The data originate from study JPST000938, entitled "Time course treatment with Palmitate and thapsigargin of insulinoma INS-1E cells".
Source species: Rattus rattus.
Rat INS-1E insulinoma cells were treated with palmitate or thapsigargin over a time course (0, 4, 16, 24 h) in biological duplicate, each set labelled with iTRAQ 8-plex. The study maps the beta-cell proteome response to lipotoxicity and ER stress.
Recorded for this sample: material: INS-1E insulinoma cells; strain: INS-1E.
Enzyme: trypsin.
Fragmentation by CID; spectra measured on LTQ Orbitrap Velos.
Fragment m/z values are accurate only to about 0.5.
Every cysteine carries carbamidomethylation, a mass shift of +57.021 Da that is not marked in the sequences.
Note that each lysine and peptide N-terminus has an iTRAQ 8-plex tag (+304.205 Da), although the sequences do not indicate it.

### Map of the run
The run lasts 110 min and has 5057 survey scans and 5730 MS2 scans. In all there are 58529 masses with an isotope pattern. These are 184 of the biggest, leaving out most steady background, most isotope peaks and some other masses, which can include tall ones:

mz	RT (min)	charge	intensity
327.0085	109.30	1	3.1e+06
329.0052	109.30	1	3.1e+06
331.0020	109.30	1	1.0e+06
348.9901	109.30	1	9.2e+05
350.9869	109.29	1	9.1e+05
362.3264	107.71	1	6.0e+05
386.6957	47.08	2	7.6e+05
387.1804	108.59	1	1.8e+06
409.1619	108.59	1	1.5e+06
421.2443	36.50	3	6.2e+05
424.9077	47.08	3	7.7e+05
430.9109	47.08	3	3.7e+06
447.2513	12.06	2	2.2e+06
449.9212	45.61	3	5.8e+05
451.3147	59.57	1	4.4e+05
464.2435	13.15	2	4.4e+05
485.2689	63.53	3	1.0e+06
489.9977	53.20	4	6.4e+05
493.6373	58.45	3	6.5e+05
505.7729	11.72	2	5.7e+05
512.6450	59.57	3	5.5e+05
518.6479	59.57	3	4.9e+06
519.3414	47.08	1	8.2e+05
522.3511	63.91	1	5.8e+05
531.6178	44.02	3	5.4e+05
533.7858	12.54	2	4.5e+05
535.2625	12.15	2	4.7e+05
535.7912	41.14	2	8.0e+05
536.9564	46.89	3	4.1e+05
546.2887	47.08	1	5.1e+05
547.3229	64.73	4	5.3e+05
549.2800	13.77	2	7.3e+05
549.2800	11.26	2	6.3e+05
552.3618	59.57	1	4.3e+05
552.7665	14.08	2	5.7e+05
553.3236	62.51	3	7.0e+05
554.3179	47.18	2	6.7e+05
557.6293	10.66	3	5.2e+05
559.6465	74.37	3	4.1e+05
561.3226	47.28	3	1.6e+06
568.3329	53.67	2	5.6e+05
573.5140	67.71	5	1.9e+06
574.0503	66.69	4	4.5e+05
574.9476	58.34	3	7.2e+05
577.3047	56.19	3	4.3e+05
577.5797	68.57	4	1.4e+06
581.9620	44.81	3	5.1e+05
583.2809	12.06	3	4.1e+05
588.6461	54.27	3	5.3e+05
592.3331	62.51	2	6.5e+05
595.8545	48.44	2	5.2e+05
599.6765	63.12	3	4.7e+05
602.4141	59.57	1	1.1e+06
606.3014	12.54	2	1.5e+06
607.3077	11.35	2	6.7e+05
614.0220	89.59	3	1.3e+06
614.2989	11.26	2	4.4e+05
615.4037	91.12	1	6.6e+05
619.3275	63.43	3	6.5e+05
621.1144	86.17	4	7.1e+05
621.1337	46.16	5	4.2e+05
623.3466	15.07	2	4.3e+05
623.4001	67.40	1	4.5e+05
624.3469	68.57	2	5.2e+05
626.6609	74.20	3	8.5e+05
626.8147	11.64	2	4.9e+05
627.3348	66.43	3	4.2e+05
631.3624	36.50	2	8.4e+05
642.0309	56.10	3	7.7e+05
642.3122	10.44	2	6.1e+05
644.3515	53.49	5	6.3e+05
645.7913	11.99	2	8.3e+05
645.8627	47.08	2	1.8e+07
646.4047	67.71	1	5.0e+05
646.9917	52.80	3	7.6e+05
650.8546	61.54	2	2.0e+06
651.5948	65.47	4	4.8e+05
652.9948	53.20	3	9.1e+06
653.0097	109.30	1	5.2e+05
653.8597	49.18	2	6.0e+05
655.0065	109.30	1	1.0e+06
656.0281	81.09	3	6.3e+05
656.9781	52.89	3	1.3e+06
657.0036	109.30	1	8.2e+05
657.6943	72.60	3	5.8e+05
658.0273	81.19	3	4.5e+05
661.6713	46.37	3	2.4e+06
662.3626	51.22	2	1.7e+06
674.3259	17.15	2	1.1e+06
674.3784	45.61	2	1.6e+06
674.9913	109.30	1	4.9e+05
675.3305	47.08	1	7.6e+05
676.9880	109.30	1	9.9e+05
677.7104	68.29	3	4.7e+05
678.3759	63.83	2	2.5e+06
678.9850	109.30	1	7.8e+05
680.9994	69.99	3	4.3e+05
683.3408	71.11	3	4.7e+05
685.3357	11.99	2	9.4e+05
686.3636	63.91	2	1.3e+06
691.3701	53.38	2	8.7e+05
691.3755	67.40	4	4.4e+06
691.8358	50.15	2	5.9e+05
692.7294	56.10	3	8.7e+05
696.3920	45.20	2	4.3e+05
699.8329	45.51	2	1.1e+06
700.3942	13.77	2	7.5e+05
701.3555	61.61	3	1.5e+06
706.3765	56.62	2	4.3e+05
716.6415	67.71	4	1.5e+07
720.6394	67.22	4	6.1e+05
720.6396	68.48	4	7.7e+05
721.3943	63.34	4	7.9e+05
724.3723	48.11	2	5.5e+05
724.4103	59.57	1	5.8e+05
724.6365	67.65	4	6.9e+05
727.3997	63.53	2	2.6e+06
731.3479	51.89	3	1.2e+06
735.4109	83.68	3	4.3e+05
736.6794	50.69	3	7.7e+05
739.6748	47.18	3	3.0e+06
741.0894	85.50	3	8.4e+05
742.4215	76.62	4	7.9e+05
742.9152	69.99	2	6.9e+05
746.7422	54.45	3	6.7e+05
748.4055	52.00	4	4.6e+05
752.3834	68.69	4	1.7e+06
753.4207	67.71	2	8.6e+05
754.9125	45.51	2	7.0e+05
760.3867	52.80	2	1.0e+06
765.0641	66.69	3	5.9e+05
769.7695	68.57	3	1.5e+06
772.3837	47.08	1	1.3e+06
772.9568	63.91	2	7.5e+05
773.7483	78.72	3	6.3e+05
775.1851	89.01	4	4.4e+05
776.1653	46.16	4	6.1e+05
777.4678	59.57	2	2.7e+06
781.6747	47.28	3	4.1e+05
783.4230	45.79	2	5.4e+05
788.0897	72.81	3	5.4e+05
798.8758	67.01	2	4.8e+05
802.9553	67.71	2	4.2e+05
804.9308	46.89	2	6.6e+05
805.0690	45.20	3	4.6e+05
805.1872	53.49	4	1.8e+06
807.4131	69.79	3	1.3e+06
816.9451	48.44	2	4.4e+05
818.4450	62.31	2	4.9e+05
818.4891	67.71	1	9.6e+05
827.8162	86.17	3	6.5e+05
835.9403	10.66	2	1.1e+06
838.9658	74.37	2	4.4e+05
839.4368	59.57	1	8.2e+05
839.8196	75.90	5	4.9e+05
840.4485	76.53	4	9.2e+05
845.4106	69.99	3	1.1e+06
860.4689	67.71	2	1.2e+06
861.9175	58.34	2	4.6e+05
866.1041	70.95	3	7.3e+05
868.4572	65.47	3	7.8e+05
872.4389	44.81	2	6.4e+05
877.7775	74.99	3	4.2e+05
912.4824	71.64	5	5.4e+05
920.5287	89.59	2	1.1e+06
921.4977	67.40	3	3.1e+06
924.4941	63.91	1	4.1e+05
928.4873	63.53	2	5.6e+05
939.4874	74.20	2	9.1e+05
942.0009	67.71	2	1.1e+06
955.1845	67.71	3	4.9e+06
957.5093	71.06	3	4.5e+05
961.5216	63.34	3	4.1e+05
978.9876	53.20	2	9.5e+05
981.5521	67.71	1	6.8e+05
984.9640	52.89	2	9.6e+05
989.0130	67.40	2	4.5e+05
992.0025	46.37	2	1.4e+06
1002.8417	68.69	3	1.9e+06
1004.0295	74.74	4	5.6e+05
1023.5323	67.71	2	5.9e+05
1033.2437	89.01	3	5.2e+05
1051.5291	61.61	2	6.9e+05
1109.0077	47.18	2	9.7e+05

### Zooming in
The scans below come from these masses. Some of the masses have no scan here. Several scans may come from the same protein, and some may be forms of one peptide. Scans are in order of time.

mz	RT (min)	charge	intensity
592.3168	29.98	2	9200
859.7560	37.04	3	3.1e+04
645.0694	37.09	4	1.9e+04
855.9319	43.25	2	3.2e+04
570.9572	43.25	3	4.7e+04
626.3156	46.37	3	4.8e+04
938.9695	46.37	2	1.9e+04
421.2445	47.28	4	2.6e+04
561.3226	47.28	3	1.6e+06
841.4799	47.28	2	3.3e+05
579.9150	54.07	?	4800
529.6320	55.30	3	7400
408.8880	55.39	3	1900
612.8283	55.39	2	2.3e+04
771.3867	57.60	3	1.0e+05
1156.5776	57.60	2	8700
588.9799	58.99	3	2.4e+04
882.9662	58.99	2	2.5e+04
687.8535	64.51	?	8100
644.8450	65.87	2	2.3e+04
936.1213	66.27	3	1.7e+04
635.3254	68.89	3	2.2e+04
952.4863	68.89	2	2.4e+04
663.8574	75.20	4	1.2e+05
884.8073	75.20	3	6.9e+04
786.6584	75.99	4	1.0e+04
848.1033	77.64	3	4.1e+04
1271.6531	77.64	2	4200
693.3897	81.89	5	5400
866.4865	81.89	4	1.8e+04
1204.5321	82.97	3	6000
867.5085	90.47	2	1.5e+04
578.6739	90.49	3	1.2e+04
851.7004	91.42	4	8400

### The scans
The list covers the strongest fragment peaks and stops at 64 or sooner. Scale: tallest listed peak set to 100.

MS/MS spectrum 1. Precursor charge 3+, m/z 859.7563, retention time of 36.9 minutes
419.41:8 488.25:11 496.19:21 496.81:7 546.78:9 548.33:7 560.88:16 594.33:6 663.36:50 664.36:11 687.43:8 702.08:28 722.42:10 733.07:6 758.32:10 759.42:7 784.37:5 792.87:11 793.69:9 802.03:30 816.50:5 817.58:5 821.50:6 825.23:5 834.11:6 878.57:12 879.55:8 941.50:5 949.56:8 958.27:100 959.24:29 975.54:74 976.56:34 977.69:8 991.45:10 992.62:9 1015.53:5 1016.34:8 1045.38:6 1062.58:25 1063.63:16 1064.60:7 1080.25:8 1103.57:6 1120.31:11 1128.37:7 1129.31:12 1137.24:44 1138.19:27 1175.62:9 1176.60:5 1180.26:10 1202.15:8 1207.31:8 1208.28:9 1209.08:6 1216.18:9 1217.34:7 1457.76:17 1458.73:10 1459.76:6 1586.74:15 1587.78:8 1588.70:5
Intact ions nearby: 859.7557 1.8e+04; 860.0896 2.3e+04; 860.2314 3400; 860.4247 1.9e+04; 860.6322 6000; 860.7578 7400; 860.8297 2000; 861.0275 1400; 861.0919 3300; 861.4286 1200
Matches:
1. NEDGRDEPGQLSPGVQYQQR	almost certain
Annotated peaks:
mz,ion
419.41,b1
488.25,y8++
496.19,b6++
548.33,b2
560.88,b7++
594.33,y4
663.36,b3
664.36,b3 13C
702.08,b10++
722.42,y5
758.32,b11++
792.87,b12-H2O++
802.03,b12++
821.50,y6
878.57,y7
879.55,y7 13C
958.27,y17++
975.54,y8
976.56,y8 13C
991.45,b6
1015.53,y18++
1062.58,y9
1063.63,y9 13C
1080.25,y19++
1103.57,b7-NH3
1129.31,b18-H2O++
1175.62,y10
1176.60,y10 13C
1202.15,b19++
1457.76,y13
1458.73,y13 13C
1586.74,y14
1587.78,y14 13C

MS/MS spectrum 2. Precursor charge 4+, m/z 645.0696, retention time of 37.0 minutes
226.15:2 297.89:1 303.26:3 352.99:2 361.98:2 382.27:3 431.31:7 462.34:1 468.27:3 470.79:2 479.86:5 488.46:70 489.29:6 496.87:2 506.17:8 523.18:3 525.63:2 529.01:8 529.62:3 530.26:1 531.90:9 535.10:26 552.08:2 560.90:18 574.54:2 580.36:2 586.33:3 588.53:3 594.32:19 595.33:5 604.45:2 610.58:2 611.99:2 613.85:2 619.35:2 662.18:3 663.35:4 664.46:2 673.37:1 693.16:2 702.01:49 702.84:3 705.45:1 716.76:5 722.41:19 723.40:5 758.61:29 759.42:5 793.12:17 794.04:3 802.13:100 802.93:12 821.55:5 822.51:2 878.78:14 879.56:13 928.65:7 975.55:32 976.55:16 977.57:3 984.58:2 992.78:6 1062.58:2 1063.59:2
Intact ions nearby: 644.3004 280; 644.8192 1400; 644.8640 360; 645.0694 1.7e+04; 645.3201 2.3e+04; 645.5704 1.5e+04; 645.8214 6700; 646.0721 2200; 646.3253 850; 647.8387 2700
Same neutral mass as scan 1, in a different charge state and at about the same time. The peaks in common include scan 1's b11++, b12++, y4, y5, y6, y8, y8++ and y9.
Matches:
1. NEDGRDEPGQLSPGVQYQQR	almost certain
Annotated peaks:
mz,ion
303.26,y2
431.31,y3
488.46,y8++
531.90,y9++
560.90,b7++
588.53,y10++
594.32,y4
595.33,y4 13C
663.35,b3
664.46,b3 13C
702.01,b10++
722.41,y5
723.40,y5 13C
758.61,b11++
793.12,b12-H2O++
802.13,b12++
821.55,y6
822.51,y6 13C
878.78,b14++
928.65,b15++
975.55,y8
976.55,y8 13C
992.78,b16++
1062.58,y9

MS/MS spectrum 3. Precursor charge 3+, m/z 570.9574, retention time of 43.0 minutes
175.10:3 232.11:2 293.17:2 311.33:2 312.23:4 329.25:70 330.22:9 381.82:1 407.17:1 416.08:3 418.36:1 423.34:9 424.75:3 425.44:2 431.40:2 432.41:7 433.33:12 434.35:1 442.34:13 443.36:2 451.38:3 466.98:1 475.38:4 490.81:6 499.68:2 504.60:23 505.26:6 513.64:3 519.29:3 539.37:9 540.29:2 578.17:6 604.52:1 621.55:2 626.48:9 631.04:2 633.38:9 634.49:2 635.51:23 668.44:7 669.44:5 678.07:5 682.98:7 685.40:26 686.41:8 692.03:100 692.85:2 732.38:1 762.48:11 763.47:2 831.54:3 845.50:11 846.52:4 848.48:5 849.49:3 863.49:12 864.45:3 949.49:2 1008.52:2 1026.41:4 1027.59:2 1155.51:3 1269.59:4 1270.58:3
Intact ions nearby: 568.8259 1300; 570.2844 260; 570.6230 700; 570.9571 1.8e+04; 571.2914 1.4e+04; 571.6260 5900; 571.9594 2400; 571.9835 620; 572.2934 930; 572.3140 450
Matches:
1. QAEETYENIPGR	almost certain
Annotated peaks:
mz,ion
175.10,y1
232.11,y2
312.23,y3-NH3
329.25,y3
424.75,y7++
433.33,b1
434.35,b1 13C
442.34,y4
443.36,y4 13C
475.38,y8++
539.37,y5-NH3
540.29,y5-NH3 13C
626.48,b8-H2O++
633.38,b3
634.49,b3 13C
635.51,b8++
682.98,b9-H2O++
685.40,y6
686.41,y6 13C
692.03,b9++
762.48,b4
763.47,b4 13C
845.50,b5-H2O
848.48,y7
849.49,y7 13C
863.49,b5
864.45,b5 13C
949.49,y8
1026.41,b6
1027.59,b6 13C
1155.51,b7
1269.59,b8
1270.58,b8 13C

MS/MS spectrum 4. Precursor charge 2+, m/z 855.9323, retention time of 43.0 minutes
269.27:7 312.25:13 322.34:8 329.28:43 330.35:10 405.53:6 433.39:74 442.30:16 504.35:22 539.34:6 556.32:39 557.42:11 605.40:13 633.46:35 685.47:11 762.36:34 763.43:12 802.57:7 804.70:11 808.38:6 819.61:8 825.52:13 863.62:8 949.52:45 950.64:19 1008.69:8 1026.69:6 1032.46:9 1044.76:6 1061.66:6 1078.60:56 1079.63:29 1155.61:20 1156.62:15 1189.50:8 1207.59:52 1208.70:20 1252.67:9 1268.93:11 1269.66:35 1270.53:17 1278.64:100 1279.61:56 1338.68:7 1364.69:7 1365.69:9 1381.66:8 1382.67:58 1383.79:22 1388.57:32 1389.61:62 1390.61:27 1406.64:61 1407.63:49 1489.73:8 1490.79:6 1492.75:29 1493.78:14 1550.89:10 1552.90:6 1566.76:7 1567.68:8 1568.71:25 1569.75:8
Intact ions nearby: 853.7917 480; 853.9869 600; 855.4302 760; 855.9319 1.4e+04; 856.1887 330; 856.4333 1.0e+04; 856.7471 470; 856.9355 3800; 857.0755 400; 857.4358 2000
Same neutral mass as scan 3, in a different charge state and at about the same time. Recurring here: scan 3's b5, b6, b7, b8, y3, y4, y6 and y8.
Matches:
1. QAEETYENIPGR	almost certain
Annotated peaks:
mz,ion
312.25,y3-NH3
329.28,y3
433.39,b1
442.30,y4
504.35,b2
539.34,y5-NH3
556.32,y5
557.42,y5 13C
605.40,a3
633.46,b3
685.47,y6
762.36,b4
763.43,b4 13C
863.62,b5
949.52,y8
950.64,y8 13C
1008.69,b6-H2O
1026.69,b6
1061.66,y9-NH3
1078.60,y9
1079.63,y9 13C
1155.61,b7
1156.62,b7 13C
1189.50,y10-H2O
1207.59,y10
1208.70,y10 13C
1252.67,b8-NH3
1269.66,b8
1270.53,b8 13C
1278.64,y11
1279.61,y11 13C
1364.69,b9-H2O
1365.69,b9-NH3
1382.67,b9
1383.79,b9 13C

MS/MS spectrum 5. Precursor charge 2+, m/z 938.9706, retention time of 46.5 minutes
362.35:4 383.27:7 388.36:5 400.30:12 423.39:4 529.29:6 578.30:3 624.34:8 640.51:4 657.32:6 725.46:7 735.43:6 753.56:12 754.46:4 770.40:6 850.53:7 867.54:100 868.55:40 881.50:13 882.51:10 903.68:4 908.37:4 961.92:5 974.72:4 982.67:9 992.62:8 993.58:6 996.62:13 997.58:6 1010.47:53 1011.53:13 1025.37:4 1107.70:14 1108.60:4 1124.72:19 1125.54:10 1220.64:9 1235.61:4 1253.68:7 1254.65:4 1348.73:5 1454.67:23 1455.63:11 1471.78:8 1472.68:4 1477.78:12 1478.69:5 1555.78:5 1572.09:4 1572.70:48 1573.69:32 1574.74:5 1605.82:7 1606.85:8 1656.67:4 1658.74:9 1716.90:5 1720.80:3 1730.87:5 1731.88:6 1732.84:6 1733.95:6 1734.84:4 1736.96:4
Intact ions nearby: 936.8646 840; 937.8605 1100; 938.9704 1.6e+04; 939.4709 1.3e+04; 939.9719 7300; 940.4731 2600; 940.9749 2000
Matches:
1. TW[Dioxidation]EQEPLQEQPR	highly likely
Annotated peaks:
mz,ion
383.27,y3-NH3
400.30,y3
529.29,y4
624.34,b2
657.32,y5
725.46,a3
735.43,b3-H2O
753.56,b3
754.46,b3 13C
770.40,y6
850.53,y7-NH3
867.54,y7
868.55,y7 13C
881.50,b4
982.67,a5
992.62,b5-H2O
996.62,y8
997.58,y8 13C
1010.47,b5
1011.53,b5 13C
1107.70,b6 or y9-NH3
1124.72,y9
1125.54,y9 13C
1220.64,b7
1235.61,y10-H2O
1253.68,y10
1254.65,y10 13C
1348.73,b8
1454.67,y11-NH3
1455.63,y11-NH3 13C
1471.78,y11
1472.68,y11 13C
1477.78,b9
1478.69,b9 13C
1605.82,b10
1606.85,b10 13C

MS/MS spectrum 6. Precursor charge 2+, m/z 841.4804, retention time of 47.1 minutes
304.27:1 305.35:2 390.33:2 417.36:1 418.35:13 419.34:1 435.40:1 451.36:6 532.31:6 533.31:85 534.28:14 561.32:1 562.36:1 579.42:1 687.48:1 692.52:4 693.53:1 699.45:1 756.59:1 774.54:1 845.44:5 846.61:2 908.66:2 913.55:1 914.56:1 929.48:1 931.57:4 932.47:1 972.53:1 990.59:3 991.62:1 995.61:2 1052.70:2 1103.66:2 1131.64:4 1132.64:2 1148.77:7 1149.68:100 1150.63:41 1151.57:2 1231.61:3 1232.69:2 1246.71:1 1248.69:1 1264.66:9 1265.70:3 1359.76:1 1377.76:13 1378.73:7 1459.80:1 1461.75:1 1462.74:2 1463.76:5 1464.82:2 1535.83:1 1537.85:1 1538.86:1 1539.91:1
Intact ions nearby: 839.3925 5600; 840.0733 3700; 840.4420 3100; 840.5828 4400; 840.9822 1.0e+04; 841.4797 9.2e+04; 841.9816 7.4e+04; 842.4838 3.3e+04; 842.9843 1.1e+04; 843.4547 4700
Matches:
1. LDPGSSELQK	almost certain
Annotated peaks:
mz,ion
418.35,b1
419.34,b1 13C
451.36,y1
533.31,b2
534.28,b2 13C
579.42,y2
692.52,y3
693.53,y3 13C
990.59,b7
991.62,b7 13C
1103.66,b8
1131.64,y8-H2O
1149.68,y8
1150.63,y8 13C
1231.61,b9
1232.69,b9 13C
1264.66,y9
1265.70,y9 13C

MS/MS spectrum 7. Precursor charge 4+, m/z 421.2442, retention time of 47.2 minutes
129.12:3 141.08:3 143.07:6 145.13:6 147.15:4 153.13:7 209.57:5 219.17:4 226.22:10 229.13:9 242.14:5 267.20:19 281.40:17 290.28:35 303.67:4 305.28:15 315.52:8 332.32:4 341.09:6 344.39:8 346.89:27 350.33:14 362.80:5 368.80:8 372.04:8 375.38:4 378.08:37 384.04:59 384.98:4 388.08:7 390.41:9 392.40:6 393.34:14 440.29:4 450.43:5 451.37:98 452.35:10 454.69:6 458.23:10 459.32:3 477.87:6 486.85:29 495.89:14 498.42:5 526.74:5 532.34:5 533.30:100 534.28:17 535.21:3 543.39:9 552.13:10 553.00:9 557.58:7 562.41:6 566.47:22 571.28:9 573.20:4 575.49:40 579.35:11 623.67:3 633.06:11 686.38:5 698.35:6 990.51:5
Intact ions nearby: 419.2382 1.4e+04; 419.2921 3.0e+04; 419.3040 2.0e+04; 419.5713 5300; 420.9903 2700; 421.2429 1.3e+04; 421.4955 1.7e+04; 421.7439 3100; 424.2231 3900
The same neutral mass as scan 6, in a different charge state and at about the same time. Recurring here: scan 6's b2, b7, y1 and y2.
Matches:
1. LDPGSSELQK	almost certain
Annotated peaks:
mz,ion
226.22,y1++
267.20,b2++
290.28,y2++
346.89,y3++
390.41,a1
451.37,y1
452.35,y1 13C
454.69,y5++
486.85,b7-H2O++
495.89,b7++
498.42,y6++
526.74,y7++
533.30,b2
534.28,b2 13C
543.39,b8-H2O++
552.13,b8++
562.41,y2-NH3
566.47,y8-H2O++
575.49,y8++
579.35,y2
633.06,y9++
990.51,b7

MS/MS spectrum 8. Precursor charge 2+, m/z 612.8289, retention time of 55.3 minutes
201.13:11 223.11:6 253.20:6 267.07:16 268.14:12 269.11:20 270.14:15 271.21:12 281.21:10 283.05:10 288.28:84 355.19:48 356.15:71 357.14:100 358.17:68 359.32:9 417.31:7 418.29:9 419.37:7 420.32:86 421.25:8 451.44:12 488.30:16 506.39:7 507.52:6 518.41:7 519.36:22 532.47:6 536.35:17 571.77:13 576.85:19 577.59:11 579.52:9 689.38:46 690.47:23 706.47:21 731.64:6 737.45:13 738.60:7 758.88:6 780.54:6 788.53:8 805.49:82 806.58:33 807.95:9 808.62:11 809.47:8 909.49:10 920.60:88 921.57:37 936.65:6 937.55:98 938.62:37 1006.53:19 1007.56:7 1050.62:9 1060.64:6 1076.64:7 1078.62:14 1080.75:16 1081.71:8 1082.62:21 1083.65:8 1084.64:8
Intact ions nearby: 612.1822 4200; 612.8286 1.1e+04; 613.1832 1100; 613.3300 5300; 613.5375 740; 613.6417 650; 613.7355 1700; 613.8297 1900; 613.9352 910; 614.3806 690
Matches:
1. DVW[Dioxidation]AELR	highly likely
Annotated peaks:
mz,ion
288.28,y2
417.31,y3
420.32,b1
421.25,b1 13C
488.30,y4
519.36,b2
689.38,y5-NH3
690.47,y5-NH3 13C
706.47,y5
737.45,b3
738.60,b3 13C
780.54,a4
805.49,y6
806.58,y6 13C
808.62,b4
909.49,a5
937.55,b5
938.62,b5 13C
1050.62,b6

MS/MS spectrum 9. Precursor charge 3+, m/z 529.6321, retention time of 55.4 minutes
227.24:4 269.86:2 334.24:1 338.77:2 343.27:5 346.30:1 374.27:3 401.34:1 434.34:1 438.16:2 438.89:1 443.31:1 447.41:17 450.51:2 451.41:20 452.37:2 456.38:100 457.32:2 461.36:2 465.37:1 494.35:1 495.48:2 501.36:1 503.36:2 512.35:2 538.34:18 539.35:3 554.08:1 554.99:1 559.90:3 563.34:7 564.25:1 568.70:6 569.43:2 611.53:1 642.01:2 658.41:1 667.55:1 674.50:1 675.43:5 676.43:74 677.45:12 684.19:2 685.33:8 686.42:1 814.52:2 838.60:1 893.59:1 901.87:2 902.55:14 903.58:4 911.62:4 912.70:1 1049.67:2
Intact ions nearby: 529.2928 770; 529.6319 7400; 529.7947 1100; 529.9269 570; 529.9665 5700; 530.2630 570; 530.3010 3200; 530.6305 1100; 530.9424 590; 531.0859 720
Matches:
1. EEIPEFSK	almost certain
Annotated peaks:
mz,ion
343.27,y3++
447.41,y5-H2O++
451.41,y1
452.37,y1 13C
456.38,y5++
538.34,y2
539.35,y2 13C
559.90,b7-H2O++
563.34,b2
564.25,b2 13C
676.43,b3
677.45,b3 13C
685.33,y3
686.42,y3 13C
902.55,b5
903.58,b5 13C
911.62,y5
912.70,y5 13C
1049.67,b6

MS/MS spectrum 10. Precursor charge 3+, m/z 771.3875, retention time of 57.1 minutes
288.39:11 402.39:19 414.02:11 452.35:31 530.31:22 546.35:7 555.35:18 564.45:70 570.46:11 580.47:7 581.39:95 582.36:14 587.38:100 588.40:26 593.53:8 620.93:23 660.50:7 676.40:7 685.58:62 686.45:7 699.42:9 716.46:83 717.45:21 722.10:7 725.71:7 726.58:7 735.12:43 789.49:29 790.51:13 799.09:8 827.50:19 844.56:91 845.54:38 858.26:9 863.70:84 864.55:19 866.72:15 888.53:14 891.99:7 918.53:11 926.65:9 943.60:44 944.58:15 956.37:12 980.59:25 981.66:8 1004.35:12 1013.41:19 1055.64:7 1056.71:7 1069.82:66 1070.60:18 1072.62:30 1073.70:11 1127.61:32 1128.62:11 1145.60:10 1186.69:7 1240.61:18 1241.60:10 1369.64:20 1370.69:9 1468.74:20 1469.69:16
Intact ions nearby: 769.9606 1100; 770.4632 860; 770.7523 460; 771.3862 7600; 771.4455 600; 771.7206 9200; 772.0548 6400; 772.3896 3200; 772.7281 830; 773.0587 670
Matches:
1. FEPSSQM[Oxidation]IEVQEGQNLR	almost certain
Annotated peaks:
mz,ion
288.39,y2
402.39,y3
452.35,b1
530.31,y4
564.45,b7++
570.46,y5-NH3
581.39,b2
582.36,b2 13C
587.38,y5
588.40,y5 13C
593.53,y10++
620.93,b8++
660.50,b3-H2O
676.40,b9-H2O++
685.58,b9++
699.42,y6-NH3
716.46,y6
717.45,y6 13C
722.10,y12-H2O++
735.12,b10++
799.09,b11++
827.50,y7-NH3
844.56,y7
845.54,y7 13C
863.70,b12++
866.72,y15++
891.99,b13++
943.60,y8
944.58,y8 13C
956.37,b14++
980.59,b6
981.66,b6 13C
1013.41,b15++
1055.64,y9-NH3
1069.82,b16++
1072.62,y9
1073.70,y9 13C
1127.61,b7
1128.62,b7 13C
1240.61,b8
1241.60,b8 13C
1369.64,b9
1370.69,b9 13C
1468.74,b10
1469.69,b10 13C

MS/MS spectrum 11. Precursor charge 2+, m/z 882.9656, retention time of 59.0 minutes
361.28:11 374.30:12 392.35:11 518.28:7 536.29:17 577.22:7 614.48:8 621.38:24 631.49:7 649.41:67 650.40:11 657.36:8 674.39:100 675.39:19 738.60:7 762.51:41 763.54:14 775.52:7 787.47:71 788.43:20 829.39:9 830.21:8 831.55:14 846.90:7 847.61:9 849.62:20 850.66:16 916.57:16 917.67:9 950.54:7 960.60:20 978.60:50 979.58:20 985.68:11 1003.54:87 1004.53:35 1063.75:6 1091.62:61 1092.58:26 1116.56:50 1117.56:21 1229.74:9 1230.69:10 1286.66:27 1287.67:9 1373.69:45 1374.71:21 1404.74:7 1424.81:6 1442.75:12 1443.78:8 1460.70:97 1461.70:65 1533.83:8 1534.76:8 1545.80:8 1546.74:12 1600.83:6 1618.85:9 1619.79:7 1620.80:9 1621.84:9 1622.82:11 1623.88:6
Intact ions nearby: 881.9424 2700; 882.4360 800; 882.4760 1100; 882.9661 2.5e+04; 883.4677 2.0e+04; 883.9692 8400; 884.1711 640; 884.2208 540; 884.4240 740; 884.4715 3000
Matches:
1. SSGLISELPSEEGR	almost certain
Annotated peaks:
mz,ion
361.28,y3
392.35,b1
518.28,b3-H2O
536.29,b3
577.22,y5
621.38,a4
631.49,b4-H2O
649.41,b4
650.40,b4 13C
657.36,y6-NH3
674.39,y6
675.39,y6 13C
762.51,b5
763.54,b5 13C
787.47,y7
788.43,y7 13C
831.55,b6-H2O
849.62,b6
916.57,y8
917.67,y8 13C
950.54,a7
960.60,b7-H2O
978.60,b7
979.58,b7 13C
1003.54,y9
1004.53,y9 13C
1063.75,a8
1091.62,b8
1092.58,b8 13C
1116.56,y10
1117.56,y10 13C
1229.74,y11
1286.66,y12
1287.67,y12 13C
1373.69,y13
1374.71,y13 13C
1404.74,b11
1533.83,b12
1534.76,b12 13C

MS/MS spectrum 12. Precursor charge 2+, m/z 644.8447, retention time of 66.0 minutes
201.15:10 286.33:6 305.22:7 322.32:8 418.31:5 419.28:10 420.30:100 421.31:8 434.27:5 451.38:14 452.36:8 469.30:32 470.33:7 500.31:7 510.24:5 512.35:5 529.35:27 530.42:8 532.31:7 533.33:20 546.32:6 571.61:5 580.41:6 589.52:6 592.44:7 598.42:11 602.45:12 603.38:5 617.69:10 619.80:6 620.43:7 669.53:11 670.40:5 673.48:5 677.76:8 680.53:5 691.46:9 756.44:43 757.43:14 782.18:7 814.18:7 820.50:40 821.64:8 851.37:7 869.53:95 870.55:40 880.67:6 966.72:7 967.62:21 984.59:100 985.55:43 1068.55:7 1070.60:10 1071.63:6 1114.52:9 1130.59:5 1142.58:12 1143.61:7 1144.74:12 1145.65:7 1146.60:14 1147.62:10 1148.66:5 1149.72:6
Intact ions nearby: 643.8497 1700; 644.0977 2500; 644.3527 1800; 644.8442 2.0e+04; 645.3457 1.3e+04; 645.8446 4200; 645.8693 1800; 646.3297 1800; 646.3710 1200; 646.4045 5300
Matches:
1. DISAEFFR	almost certain
Annotated peaks:
mz,ion
305.22,y2-NH3
322.32,y2
420.30,b1
421.31,b1 13C
451.38,y3-H2O
469.30,y3
470.33,y3 13C
533.33,b2
580.41,y4-H2O
592.44,a3
598.42,y4
602.45,b3-H2O
620.43,b3
669.53,y5
670.40,y5 13C
673.48,b4-H2O
691.46,b4
756.44,y6
757.43,y6 13C
820.50,b5
821.64,b5 13C
869.53,y7
870.55,y7 13C
967.62,b6
1114.52,b7

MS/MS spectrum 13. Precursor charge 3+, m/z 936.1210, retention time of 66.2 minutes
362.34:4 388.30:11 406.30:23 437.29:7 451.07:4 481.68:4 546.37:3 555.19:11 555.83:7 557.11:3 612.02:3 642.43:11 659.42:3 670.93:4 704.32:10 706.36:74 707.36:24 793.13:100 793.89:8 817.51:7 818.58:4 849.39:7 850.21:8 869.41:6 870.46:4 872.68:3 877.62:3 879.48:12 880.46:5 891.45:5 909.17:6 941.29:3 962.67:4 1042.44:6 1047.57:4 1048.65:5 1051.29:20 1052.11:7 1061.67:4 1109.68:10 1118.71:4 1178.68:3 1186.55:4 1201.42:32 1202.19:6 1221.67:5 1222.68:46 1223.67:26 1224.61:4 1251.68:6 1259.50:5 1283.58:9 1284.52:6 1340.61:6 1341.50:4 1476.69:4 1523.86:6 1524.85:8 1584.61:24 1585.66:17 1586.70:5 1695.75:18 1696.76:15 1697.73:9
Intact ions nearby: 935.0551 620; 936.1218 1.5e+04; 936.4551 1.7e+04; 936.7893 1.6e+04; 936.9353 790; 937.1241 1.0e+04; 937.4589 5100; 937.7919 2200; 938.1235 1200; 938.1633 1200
Matches:
1. TPPPPPAM[Oxidation]IPM[Oxidation]GPPYGYPGDFDR	almost certain
Annotated peaks:
mz,ion
406.30,b1
437.29,y3
642.43,y11++
670.93,y12++
706.36,y6
707.36,y6 13C
793.13,y14++
849.39,y15++
869.41,y7
870.46,y7 13C
891.45,b6
962.67,b7
1051.29,b17++
1109.68,b8
1186.55,y10
1201.42,y22++
1222.68,b9
1223.67,b9 13C
1283.58,y11
1284.52,y11 13C
1340.61,y12
1341.50,y12 13C
1523.86,b12
1584.61,y14
1585.66,y14 13C

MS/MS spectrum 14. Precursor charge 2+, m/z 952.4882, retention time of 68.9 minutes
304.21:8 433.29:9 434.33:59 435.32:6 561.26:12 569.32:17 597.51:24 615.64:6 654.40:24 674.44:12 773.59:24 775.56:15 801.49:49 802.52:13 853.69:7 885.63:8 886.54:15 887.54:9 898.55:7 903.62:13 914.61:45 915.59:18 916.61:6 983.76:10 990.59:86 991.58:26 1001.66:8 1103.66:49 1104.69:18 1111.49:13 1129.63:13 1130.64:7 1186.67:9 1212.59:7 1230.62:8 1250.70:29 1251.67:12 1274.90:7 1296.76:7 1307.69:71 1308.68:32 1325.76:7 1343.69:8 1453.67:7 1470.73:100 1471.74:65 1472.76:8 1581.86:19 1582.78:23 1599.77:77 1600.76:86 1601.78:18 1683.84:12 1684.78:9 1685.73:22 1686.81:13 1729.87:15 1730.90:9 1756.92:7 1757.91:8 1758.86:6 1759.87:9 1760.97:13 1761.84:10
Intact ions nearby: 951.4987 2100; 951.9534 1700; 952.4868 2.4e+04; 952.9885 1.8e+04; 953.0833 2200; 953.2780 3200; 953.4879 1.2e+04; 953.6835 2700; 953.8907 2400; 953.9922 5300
Matches:
1. EYGFISQTLQEER	almost certain
Annotated peaks:
mz,ion
304.21,y2
433.29,y3
434.33,b1
435.32,b1 13C
561.26,y4
569.32,a2
597.51,b2
654.40,b3
674.44,y5
775.56,y6
801.49,b4
802.52,b4 13C
886.54,a5 or y7-NH3
903.62,y7
914.61,b5
915.59,b5 13C
990.59,y8
991.58,y8 13C
1001.66,b6
1103.66,y9
1104.69,y9 13C
1129.63,b7
1130.64,b7 13C
1212.59,b8-H2O
1230.62,b8
1250.70,y10
1251.67,y10 13C
1307.69,y11
1308.68,y11 13C
1325.76,b9-H2O
1343.69,b9
1453.67,y12-NH3
1470.73,y12
1582.78,b11-H2O
1600.76,b11
1601.78,b11 13C
1729.87,b12
1730.90,b12 13C

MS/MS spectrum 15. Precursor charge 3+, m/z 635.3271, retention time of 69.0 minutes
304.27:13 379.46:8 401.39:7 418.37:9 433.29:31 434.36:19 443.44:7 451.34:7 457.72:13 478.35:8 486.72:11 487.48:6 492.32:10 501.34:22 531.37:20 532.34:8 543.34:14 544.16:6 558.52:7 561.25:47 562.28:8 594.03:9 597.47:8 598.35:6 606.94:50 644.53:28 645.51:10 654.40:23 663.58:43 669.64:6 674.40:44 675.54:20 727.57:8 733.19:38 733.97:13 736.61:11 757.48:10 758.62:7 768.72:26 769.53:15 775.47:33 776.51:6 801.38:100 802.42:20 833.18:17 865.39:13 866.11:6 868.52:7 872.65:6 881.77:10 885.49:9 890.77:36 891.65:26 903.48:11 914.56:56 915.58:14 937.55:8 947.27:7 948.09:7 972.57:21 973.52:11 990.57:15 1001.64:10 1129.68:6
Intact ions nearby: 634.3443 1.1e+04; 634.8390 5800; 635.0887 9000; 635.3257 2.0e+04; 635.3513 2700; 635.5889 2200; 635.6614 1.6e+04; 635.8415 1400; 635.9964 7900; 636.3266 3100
Same neutral mass as scan 14, at another charge and at about the same time. Recurring here: scan 14's b7, y2, y3, y4, y5, y6, y7 and y8.
Matches:
1. EYGFISQTLQEER	almost certain
Annotated peaks:
mz,ion
304.27,y2
379.46,y6-H2O++
433.29,y3
443.44,y7-H2O++
492.32,b6-H2O++
501.34,b6++
543.34,y4-H2O or y9-H2O++
561.25,y4
562.28,y4 13C
597.47,b2
606.94,b8-H2O++
654.40,b3 or y11++
663.58,b9-H2O++
674.40,y5
675.54,y5 13C
736.61,b10++
757.48,y6-H2O
775.47,y6
776.51,y6 13C
801.38,b4 or b11++
865.39,b12++
885.49,y7-H2O
903.48,y7
914.56,b5
915.58,b5 13C
972.57,y8-H2O
973.52,y8-H2O 13C
990.57,y8
1001.64,b6
1129.68,b7

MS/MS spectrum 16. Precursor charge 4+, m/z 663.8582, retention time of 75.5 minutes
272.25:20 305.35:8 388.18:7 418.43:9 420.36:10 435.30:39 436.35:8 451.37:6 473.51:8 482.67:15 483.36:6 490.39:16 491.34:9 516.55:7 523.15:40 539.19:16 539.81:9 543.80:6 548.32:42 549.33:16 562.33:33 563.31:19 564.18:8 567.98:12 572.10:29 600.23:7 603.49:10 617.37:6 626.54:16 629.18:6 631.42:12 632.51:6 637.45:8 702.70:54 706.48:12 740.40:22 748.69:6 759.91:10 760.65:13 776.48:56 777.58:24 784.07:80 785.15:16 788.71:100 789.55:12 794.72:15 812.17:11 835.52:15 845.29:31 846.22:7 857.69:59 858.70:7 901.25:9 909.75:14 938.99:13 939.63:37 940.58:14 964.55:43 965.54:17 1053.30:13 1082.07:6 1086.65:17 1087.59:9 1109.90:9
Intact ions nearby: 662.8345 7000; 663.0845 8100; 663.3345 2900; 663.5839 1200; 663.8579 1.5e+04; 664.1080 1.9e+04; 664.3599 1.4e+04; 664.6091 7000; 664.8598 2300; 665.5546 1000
Matches:
1. DAASGEEIGKFYLDLYPR	almost certain
Annotated peaks:
mz,ion
272.25,y2
420.36,b1
435.30,y3
436.35,y3 13C
543.80,y8++
548.32,y4
549.33,y4 13C
562.33,b3
567.98,b9++
631.42,b4-H2O
632.51,b4-H2O 13C
706.48,b5
759.91,y9++
776.48,y6
777.58,y6 13C
784.07,b10++
788.71,y10++
835.52,b6
845.29,y11++
857.69,b11++
909.75,y12++
938.99,b12++
939.63,y7
940.58,y7 13C
964.55,b7
965.54,b7 13C
1053.30,b14++
1086.65,y8
1087.59,y8 13C
1109.90,b15++

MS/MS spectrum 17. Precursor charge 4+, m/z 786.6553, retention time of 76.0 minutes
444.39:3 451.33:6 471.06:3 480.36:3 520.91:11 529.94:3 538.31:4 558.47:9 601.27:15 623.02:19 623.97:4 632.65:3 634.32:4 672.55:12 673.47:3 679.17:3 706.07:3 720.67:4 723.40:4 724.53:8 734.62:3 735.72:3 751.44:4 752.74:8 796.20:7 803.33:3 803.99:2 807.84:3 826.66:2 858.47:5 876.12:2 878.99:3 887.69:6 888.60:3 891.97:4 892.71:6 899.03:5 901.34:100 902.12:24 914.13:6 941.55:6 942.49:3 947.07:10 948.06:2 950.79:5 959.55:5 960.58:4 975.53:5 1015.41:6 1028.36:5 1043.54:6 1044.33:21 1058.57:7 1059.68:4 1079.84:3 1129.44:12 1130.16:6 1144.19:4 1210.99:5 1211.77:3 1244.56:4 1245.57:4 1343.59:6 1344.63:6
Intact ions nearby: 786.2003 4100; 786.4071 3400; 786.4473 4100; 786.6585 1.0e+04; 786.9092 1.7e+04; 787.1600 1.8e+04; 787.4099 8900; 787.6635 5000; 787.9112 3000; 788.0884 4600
Matches:
1. QM[Oxidation]DYTVGEVPISFVDRVYGESK	almost certain
Annotated peaks:
mz,ion
451.33,y1
538.31,y2
558.47,b7++
601.27,y13+++
623.02,b8++
672.55,b9++
724.53,y4
796.20,y11++
858.47,b4
901.34,y13++
950.79,y14++
959.55,b5
1058.57,b6
1059.68,b6 13C
1129.44,b17++
1244.56,b8
1245.57,b8 13C
1343.59,b9
1344.63,b9 13C

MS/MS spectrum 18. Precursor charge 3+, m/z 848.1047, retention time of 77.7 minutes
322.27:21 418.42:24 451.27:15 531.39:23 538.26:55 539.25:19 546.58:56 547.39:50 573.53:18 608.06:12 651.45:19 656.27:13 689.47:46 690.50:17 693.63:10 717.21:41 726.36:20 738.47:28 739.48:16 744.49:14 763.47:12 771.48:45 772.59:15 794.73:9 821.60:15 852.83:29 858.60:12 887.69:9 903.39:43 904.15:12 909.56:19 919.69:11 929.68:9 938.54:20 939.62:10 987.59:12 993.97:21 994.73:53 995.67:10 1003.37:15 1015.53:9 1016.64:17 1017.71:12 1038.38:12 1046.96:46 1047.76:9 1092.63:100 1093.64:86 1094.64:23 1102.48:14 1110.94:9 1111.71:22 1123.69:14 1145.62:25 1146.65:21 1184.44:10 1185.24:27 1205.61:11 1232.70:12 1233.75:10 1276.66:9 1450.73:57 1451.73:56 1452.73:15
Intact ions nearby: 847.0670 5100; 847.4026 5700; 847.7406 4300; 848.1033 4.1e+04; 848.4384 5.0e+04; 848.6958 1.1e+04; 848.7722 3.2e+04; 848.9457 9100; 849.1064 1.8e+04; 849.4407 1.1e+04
Matches:
1. LLGTPTEESW[Dioxidation]PGVTSISEFR	highly likely
Annotated peaks:
mz,ion
322.27,y2
418.42,b1
451.27,y3
531.39,b2
538.26,y4
539.25,y4 13C
546.58,y10++
651.45,y5
689.47,b4
690.50,b4 13C
717.21,b10-H2O++
726.36,b10++
738.47,y6
739.48,y6 13C
887.69,b6
903.39,b14++
938.54,y8
939.62,y8 13C
1003.37,b16++
1016.64,b7
1017.71,b7 13C
1046.96,b17++
1092.63,y10
1093.64,y10 13C
1145.62,b8
1146.65,b8 13C
1232.70,b9
1233.75,b9 13C
1450.73,b10
1451.73,b10 13C

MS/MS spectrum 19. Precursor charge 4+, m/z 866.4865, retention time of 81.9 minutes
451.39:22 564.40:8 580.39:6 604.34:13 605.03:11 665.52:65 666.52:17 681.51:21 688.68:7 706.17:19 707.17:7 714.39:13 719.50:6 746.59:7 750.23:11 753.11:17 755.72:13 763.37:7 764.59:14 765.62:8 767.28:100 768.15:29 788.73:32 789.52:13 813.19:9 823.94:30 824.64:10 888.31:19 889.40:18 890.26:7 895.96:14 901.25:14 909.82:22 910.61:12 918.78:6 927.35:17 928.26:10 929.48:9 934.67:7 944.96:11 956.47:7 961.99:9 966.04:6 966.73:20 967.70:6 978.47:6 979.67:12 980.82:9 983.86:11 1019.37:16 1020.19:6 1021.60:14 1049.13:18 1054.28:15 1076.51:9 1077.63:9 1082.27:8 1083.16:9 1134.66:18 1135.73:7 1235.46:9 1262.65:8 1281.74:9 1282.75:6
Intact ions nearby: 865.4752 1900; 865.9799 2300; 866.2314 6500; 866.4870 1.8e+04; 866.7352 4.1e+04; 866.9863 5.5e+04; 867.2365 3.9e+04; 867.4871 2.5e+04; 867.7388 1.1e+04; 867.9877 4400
Matches:
1. EYFGQFGEIEAIELPIDPKLNK	almost certain
Annotated peaks:
mz,ion
451.39,y1
767.28,y8++
788.73,b11++
823.94,y9++
888.31,y10++ or y18+++
909.82,b13++
944.96,y11++
956.47,y20+++
966.04,b14++
1076.51,b6
1262.65,b8

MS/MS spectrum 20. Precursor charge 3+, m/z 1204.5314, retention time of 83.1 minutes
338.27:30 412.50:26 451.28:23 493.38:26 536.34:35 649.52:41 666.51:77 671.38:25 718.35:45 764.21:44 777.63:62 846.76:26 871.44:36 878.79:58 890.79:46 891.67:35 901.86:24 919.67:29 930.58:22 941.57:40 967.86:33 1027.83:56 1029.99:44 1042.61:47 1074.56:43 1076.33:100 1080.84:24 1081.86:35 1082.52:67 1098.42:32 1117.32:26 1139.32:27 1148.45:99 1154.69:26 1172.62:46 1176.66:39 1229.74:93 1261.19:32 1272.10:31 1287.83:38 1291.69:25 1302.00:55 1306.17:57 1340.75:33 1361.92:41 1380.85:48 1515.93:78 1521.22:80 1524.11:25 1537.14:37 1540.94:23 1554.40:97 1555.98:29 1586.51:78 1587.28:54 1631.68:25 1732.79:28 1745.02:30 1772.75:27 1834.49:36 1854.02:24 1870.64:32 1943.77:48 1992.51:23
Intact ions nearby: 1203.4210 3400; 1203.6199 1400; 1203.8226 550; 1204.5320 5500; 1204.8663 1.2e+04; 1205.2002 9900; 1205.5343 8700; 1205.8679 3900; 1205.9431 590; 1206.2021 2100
Matches: unknown

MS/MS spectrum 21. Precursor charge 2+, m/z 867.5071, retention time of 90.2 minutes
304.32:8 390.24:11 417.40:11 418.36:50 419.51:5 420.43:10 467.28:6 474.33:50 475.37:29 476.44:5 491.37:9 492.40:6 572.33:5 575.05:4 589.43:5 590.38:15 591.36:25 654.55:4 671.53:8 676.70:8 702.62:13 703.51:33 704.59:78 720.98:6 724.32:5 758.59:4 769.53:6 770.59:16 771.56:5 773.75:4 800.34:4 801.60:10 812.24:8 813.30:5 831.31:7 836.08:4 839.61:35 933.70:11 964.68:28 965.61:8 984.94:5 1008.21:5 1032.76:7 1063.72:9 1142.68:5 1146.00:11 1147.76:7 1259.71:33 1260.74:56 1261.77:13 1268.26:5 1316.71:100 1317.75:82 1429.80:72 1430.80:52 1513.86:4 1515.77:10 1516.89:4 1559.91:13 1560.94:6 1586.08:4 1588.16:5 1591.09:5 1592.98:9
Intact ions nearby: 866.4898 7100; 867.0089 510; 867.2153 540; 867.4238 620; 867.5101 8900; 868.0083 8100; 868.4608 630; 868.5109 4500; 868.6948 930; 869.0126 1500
Matches:
1. LGPVVYVLDLADR	almost certain
Annotated peaks:
mz,ion
390.24,a1
418.36,b1
419.51,b1 13C
474.33,y4
589.43,y5
671.53,b4
702.62,y6
770.59,b5
771.56,b5 13C
801.60,y7
933.70,b6
964.68,y8
965.61,y8 13C
1032.76,b7
1063.72,y9
1146.00,b8
1259.71,y11
1260.74,b9
1261.77,b9 13C
1316.71,y12
1317.75,y12 13C
1559.91,b12
1560.94,b12 13C

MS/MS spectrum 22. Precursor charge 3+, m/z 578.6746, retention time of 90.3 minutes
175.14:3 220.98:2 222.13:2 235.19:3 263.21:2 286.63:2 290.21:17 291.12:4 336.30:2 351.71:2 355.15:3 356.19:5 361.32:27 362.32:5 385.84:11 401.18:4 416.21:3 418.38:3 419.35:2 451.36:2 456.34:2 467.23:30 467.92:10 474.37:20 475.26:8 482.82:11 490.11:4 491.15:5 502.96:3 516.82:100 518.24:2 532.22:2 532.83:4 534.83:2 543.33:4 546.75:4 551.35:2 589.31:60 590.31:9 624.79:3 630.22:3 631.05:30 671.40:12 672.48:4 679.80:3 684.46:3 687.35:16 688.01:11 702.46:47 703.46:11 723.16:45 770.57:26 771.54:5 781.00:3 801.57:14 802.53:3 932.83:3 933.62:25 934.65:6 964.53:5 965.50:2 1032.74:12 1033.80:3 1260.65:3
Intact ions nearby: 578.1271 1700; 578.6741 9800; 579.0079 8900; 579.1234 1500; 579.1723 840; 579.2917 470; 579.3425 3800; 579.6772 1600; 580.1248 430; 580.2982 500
Same neutral mass as scan 21, at another charge and at about the same time. Recurring here: scan 21's b5, b6, b7, y4, y5, y6, y7 and y8.
Matches:
1. LGPVVYVLDLADR	almost certain
Annotated peaks:
mz,ion
175.14,y1
290.21,y2
361.32,y3
362.32,y3 13C
385.84,b5++
418.38,b1
456.34,y4-H2O
467.23,b6++
474.37,y4
475.26,y4 13C
482.82,y8++
516.82,b7++
589.31,y5
590.31,y5 13C
631.05,b9++
671.40,b4
672.48,b4 13C
684.46,y6-H2O
687.35,b10++
702.46,y6
703.46,y6 13C
723.16,b11++
770.57,b5
801.57,y7
802.53,y7 13C
933.62,b6
934.65,b6 13C
964.53,y8
965.50,y8 13C
1032.74,b7
1033.80,b7 13C

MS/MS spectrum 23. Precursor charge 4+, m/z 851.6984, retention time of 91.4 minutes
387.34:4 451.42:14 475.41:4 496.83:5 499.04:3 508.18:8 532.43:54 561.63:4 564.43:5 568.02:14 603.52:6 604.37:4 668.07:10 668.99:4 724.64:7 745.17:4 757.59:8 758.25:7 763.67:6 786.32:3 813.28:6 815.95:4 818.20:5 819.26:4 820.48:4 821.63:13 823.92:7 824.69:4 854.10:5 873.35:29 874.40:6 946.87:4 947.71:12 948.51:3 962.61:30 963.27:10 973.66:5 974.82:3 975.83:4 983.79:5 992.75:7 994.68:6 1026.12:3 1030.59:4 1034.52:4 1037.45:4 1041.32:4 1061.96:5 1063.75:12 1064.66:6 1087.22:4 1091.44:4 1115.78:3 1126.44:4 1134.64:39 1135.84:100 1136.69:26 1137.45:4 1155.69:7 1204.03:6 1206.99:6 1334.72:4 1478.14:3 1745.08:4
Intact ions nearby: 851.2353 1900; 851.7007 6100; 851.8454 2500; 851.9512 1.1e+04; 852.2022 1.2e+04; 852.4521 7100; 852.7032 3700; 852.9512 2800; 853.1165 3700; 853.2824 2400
Matches:
1. GLQCTQAAPLDSIPNLAAYYIDCIK	almost certain
Annotated peaks:
mz,ion
451.42,y1
475.41,b2
532.43,b7++
564.43,y2
568.02,b8++
603.52,b3
724.64,y3
763.67,b4
821.63,y4-H2O or b13-H2O++
873.35,y12++
983.79,b16-H2O++
1030.59,y15++
1063.75,b7 or b18++
1087.22,y16++
1115.78,y6
1134.64,b8
1135.84,y17++
1206.99,y19++
1745.08,y12

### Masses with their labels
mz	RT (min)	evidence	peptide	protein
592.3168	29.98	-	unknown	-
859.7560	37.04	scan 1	NEDGRDEPGQLSPGVQYQQR	Cdk18
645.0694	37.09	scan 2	NEDGRDEPGQLSPGVQYQQR	Cdk18
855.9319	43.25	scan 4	QAEETYENIPGR	Ipo5
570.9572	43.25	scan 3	QAEETYENIPGR	Ipo5
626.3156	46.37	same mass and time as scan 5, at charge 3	TW[Dioxidation]EQEPLQEQPR	Lsr
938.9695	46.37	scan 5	TW[Dioxidation]EQEPLQEQPR	Lsr
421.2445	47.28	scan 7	LDPGSSELQK	Fasn
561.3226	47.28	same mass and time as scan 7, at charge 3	LDPGSSELQK	Fasn
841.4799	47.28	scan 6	LDPGSSELQK	Fasn
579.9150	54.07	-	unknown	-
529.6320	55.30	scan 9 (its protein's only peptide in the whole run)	EEIPEFSK	Por (rests on one peptide)
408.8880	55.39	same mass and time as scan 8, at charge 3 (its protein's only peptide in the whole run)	DVW[Dioxidation]AELR	Cpt2 (rests on one peptide)
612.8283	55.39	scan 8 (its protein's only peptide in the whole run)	DVW[Dioxidation]AELR	Cpt2 (rests on one peptide)
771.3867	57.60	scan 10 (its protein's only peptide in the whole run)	FEPSSQM[Oxidation]IEVQEGQNLR	Nomo1 (rests on one peptide)
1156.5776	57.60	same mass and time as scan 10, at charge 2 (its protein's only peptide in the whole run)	FEPSSQM[Oxidation]IEVQEGQNLR	Nomo1 (rests on one peptide)
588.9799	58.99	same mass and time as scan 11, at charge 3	SSGLISELPSEEGR	Carmil1
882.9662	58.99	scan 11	SSGLISELPSEEGR	Carmil1
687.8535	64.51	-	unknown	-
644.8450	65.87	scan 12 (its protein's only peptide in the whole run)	DISAEFFR	Topors (rests on one peptide)
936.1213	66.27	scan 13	TPPPPPAM[Oxidation]IPM[Oxidation]GPPYGYPGDFDR	Lsr
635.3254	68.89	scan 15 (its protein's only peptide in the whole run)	EYGFISQTLQEER	Tmcc3 (rests on one peptide)
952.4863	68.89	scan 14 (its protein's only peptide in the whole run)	EYGFISQTLQEER	Tmcc3 (rests on one peptide)
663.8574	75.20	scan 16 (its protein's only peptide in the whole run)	DAASGEEIGKFYLDLYPR	Thop1 (rests on one peptide)
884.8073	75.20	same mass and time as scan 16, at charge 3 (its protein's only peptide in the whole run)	DAASGEEIGKFYLDLYPR	Thop1 (rests on one peptide)
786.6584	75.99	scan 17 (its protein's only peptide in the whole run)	QM[Oxidation]DYTVGEVPISFVDRVYGESK	Dpm1 (rests on one peptide)
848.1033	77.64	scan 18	LLGTPTEESW[Dioxidation]PGVTSISEFR	Cdk18
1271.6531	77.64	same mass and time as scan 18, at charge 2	LLGTPTEESW[Dioxidation]PGVTSISEFR	Cdk18
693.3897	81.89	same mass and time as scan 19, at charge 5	EYFGQFGEIEAIELPIDPKLNK	Hnrnpab
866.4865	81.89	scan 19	EYFGQFGEIEAIELPIDPKLNK	Hnrnpab
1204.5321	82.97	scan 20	unknown	-
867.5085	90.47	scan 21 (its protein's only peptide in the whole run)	LGPVVYVLDLADR	Marchf5 (rests on one peptide)
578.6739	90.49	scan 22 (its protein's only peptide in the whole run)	LGPVVYVLDLADR	Marchf5 (rests on one peptide)
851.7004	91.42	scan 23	GLQCTQAAPLDSIPNLAAYYIDCIK	Fasn

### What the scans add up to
- Scans 1, 2 and 18: 2 peptides of Cyclin-dependent kinase 18 (Cdk18, O35832, Rattus norvegicus). These scans cover residues 40-59 and 333-352 of its 451 residues.
- Scans 5 and 13: 2 peptides of Lipolysis-stimulated lipoprotein receptor (Lsr, Q9WU74, Rattus norvegicus). These scans cover residues 283-305 and 413-424 of its 593 residues.
- Scans 6, 7 and 23: 2 peptides of Fatty acid synthase (Fasn, P12785, Rattus norvegicus). These scans cover residues 1479-1488 and 2264-2288 of its 2505 residues.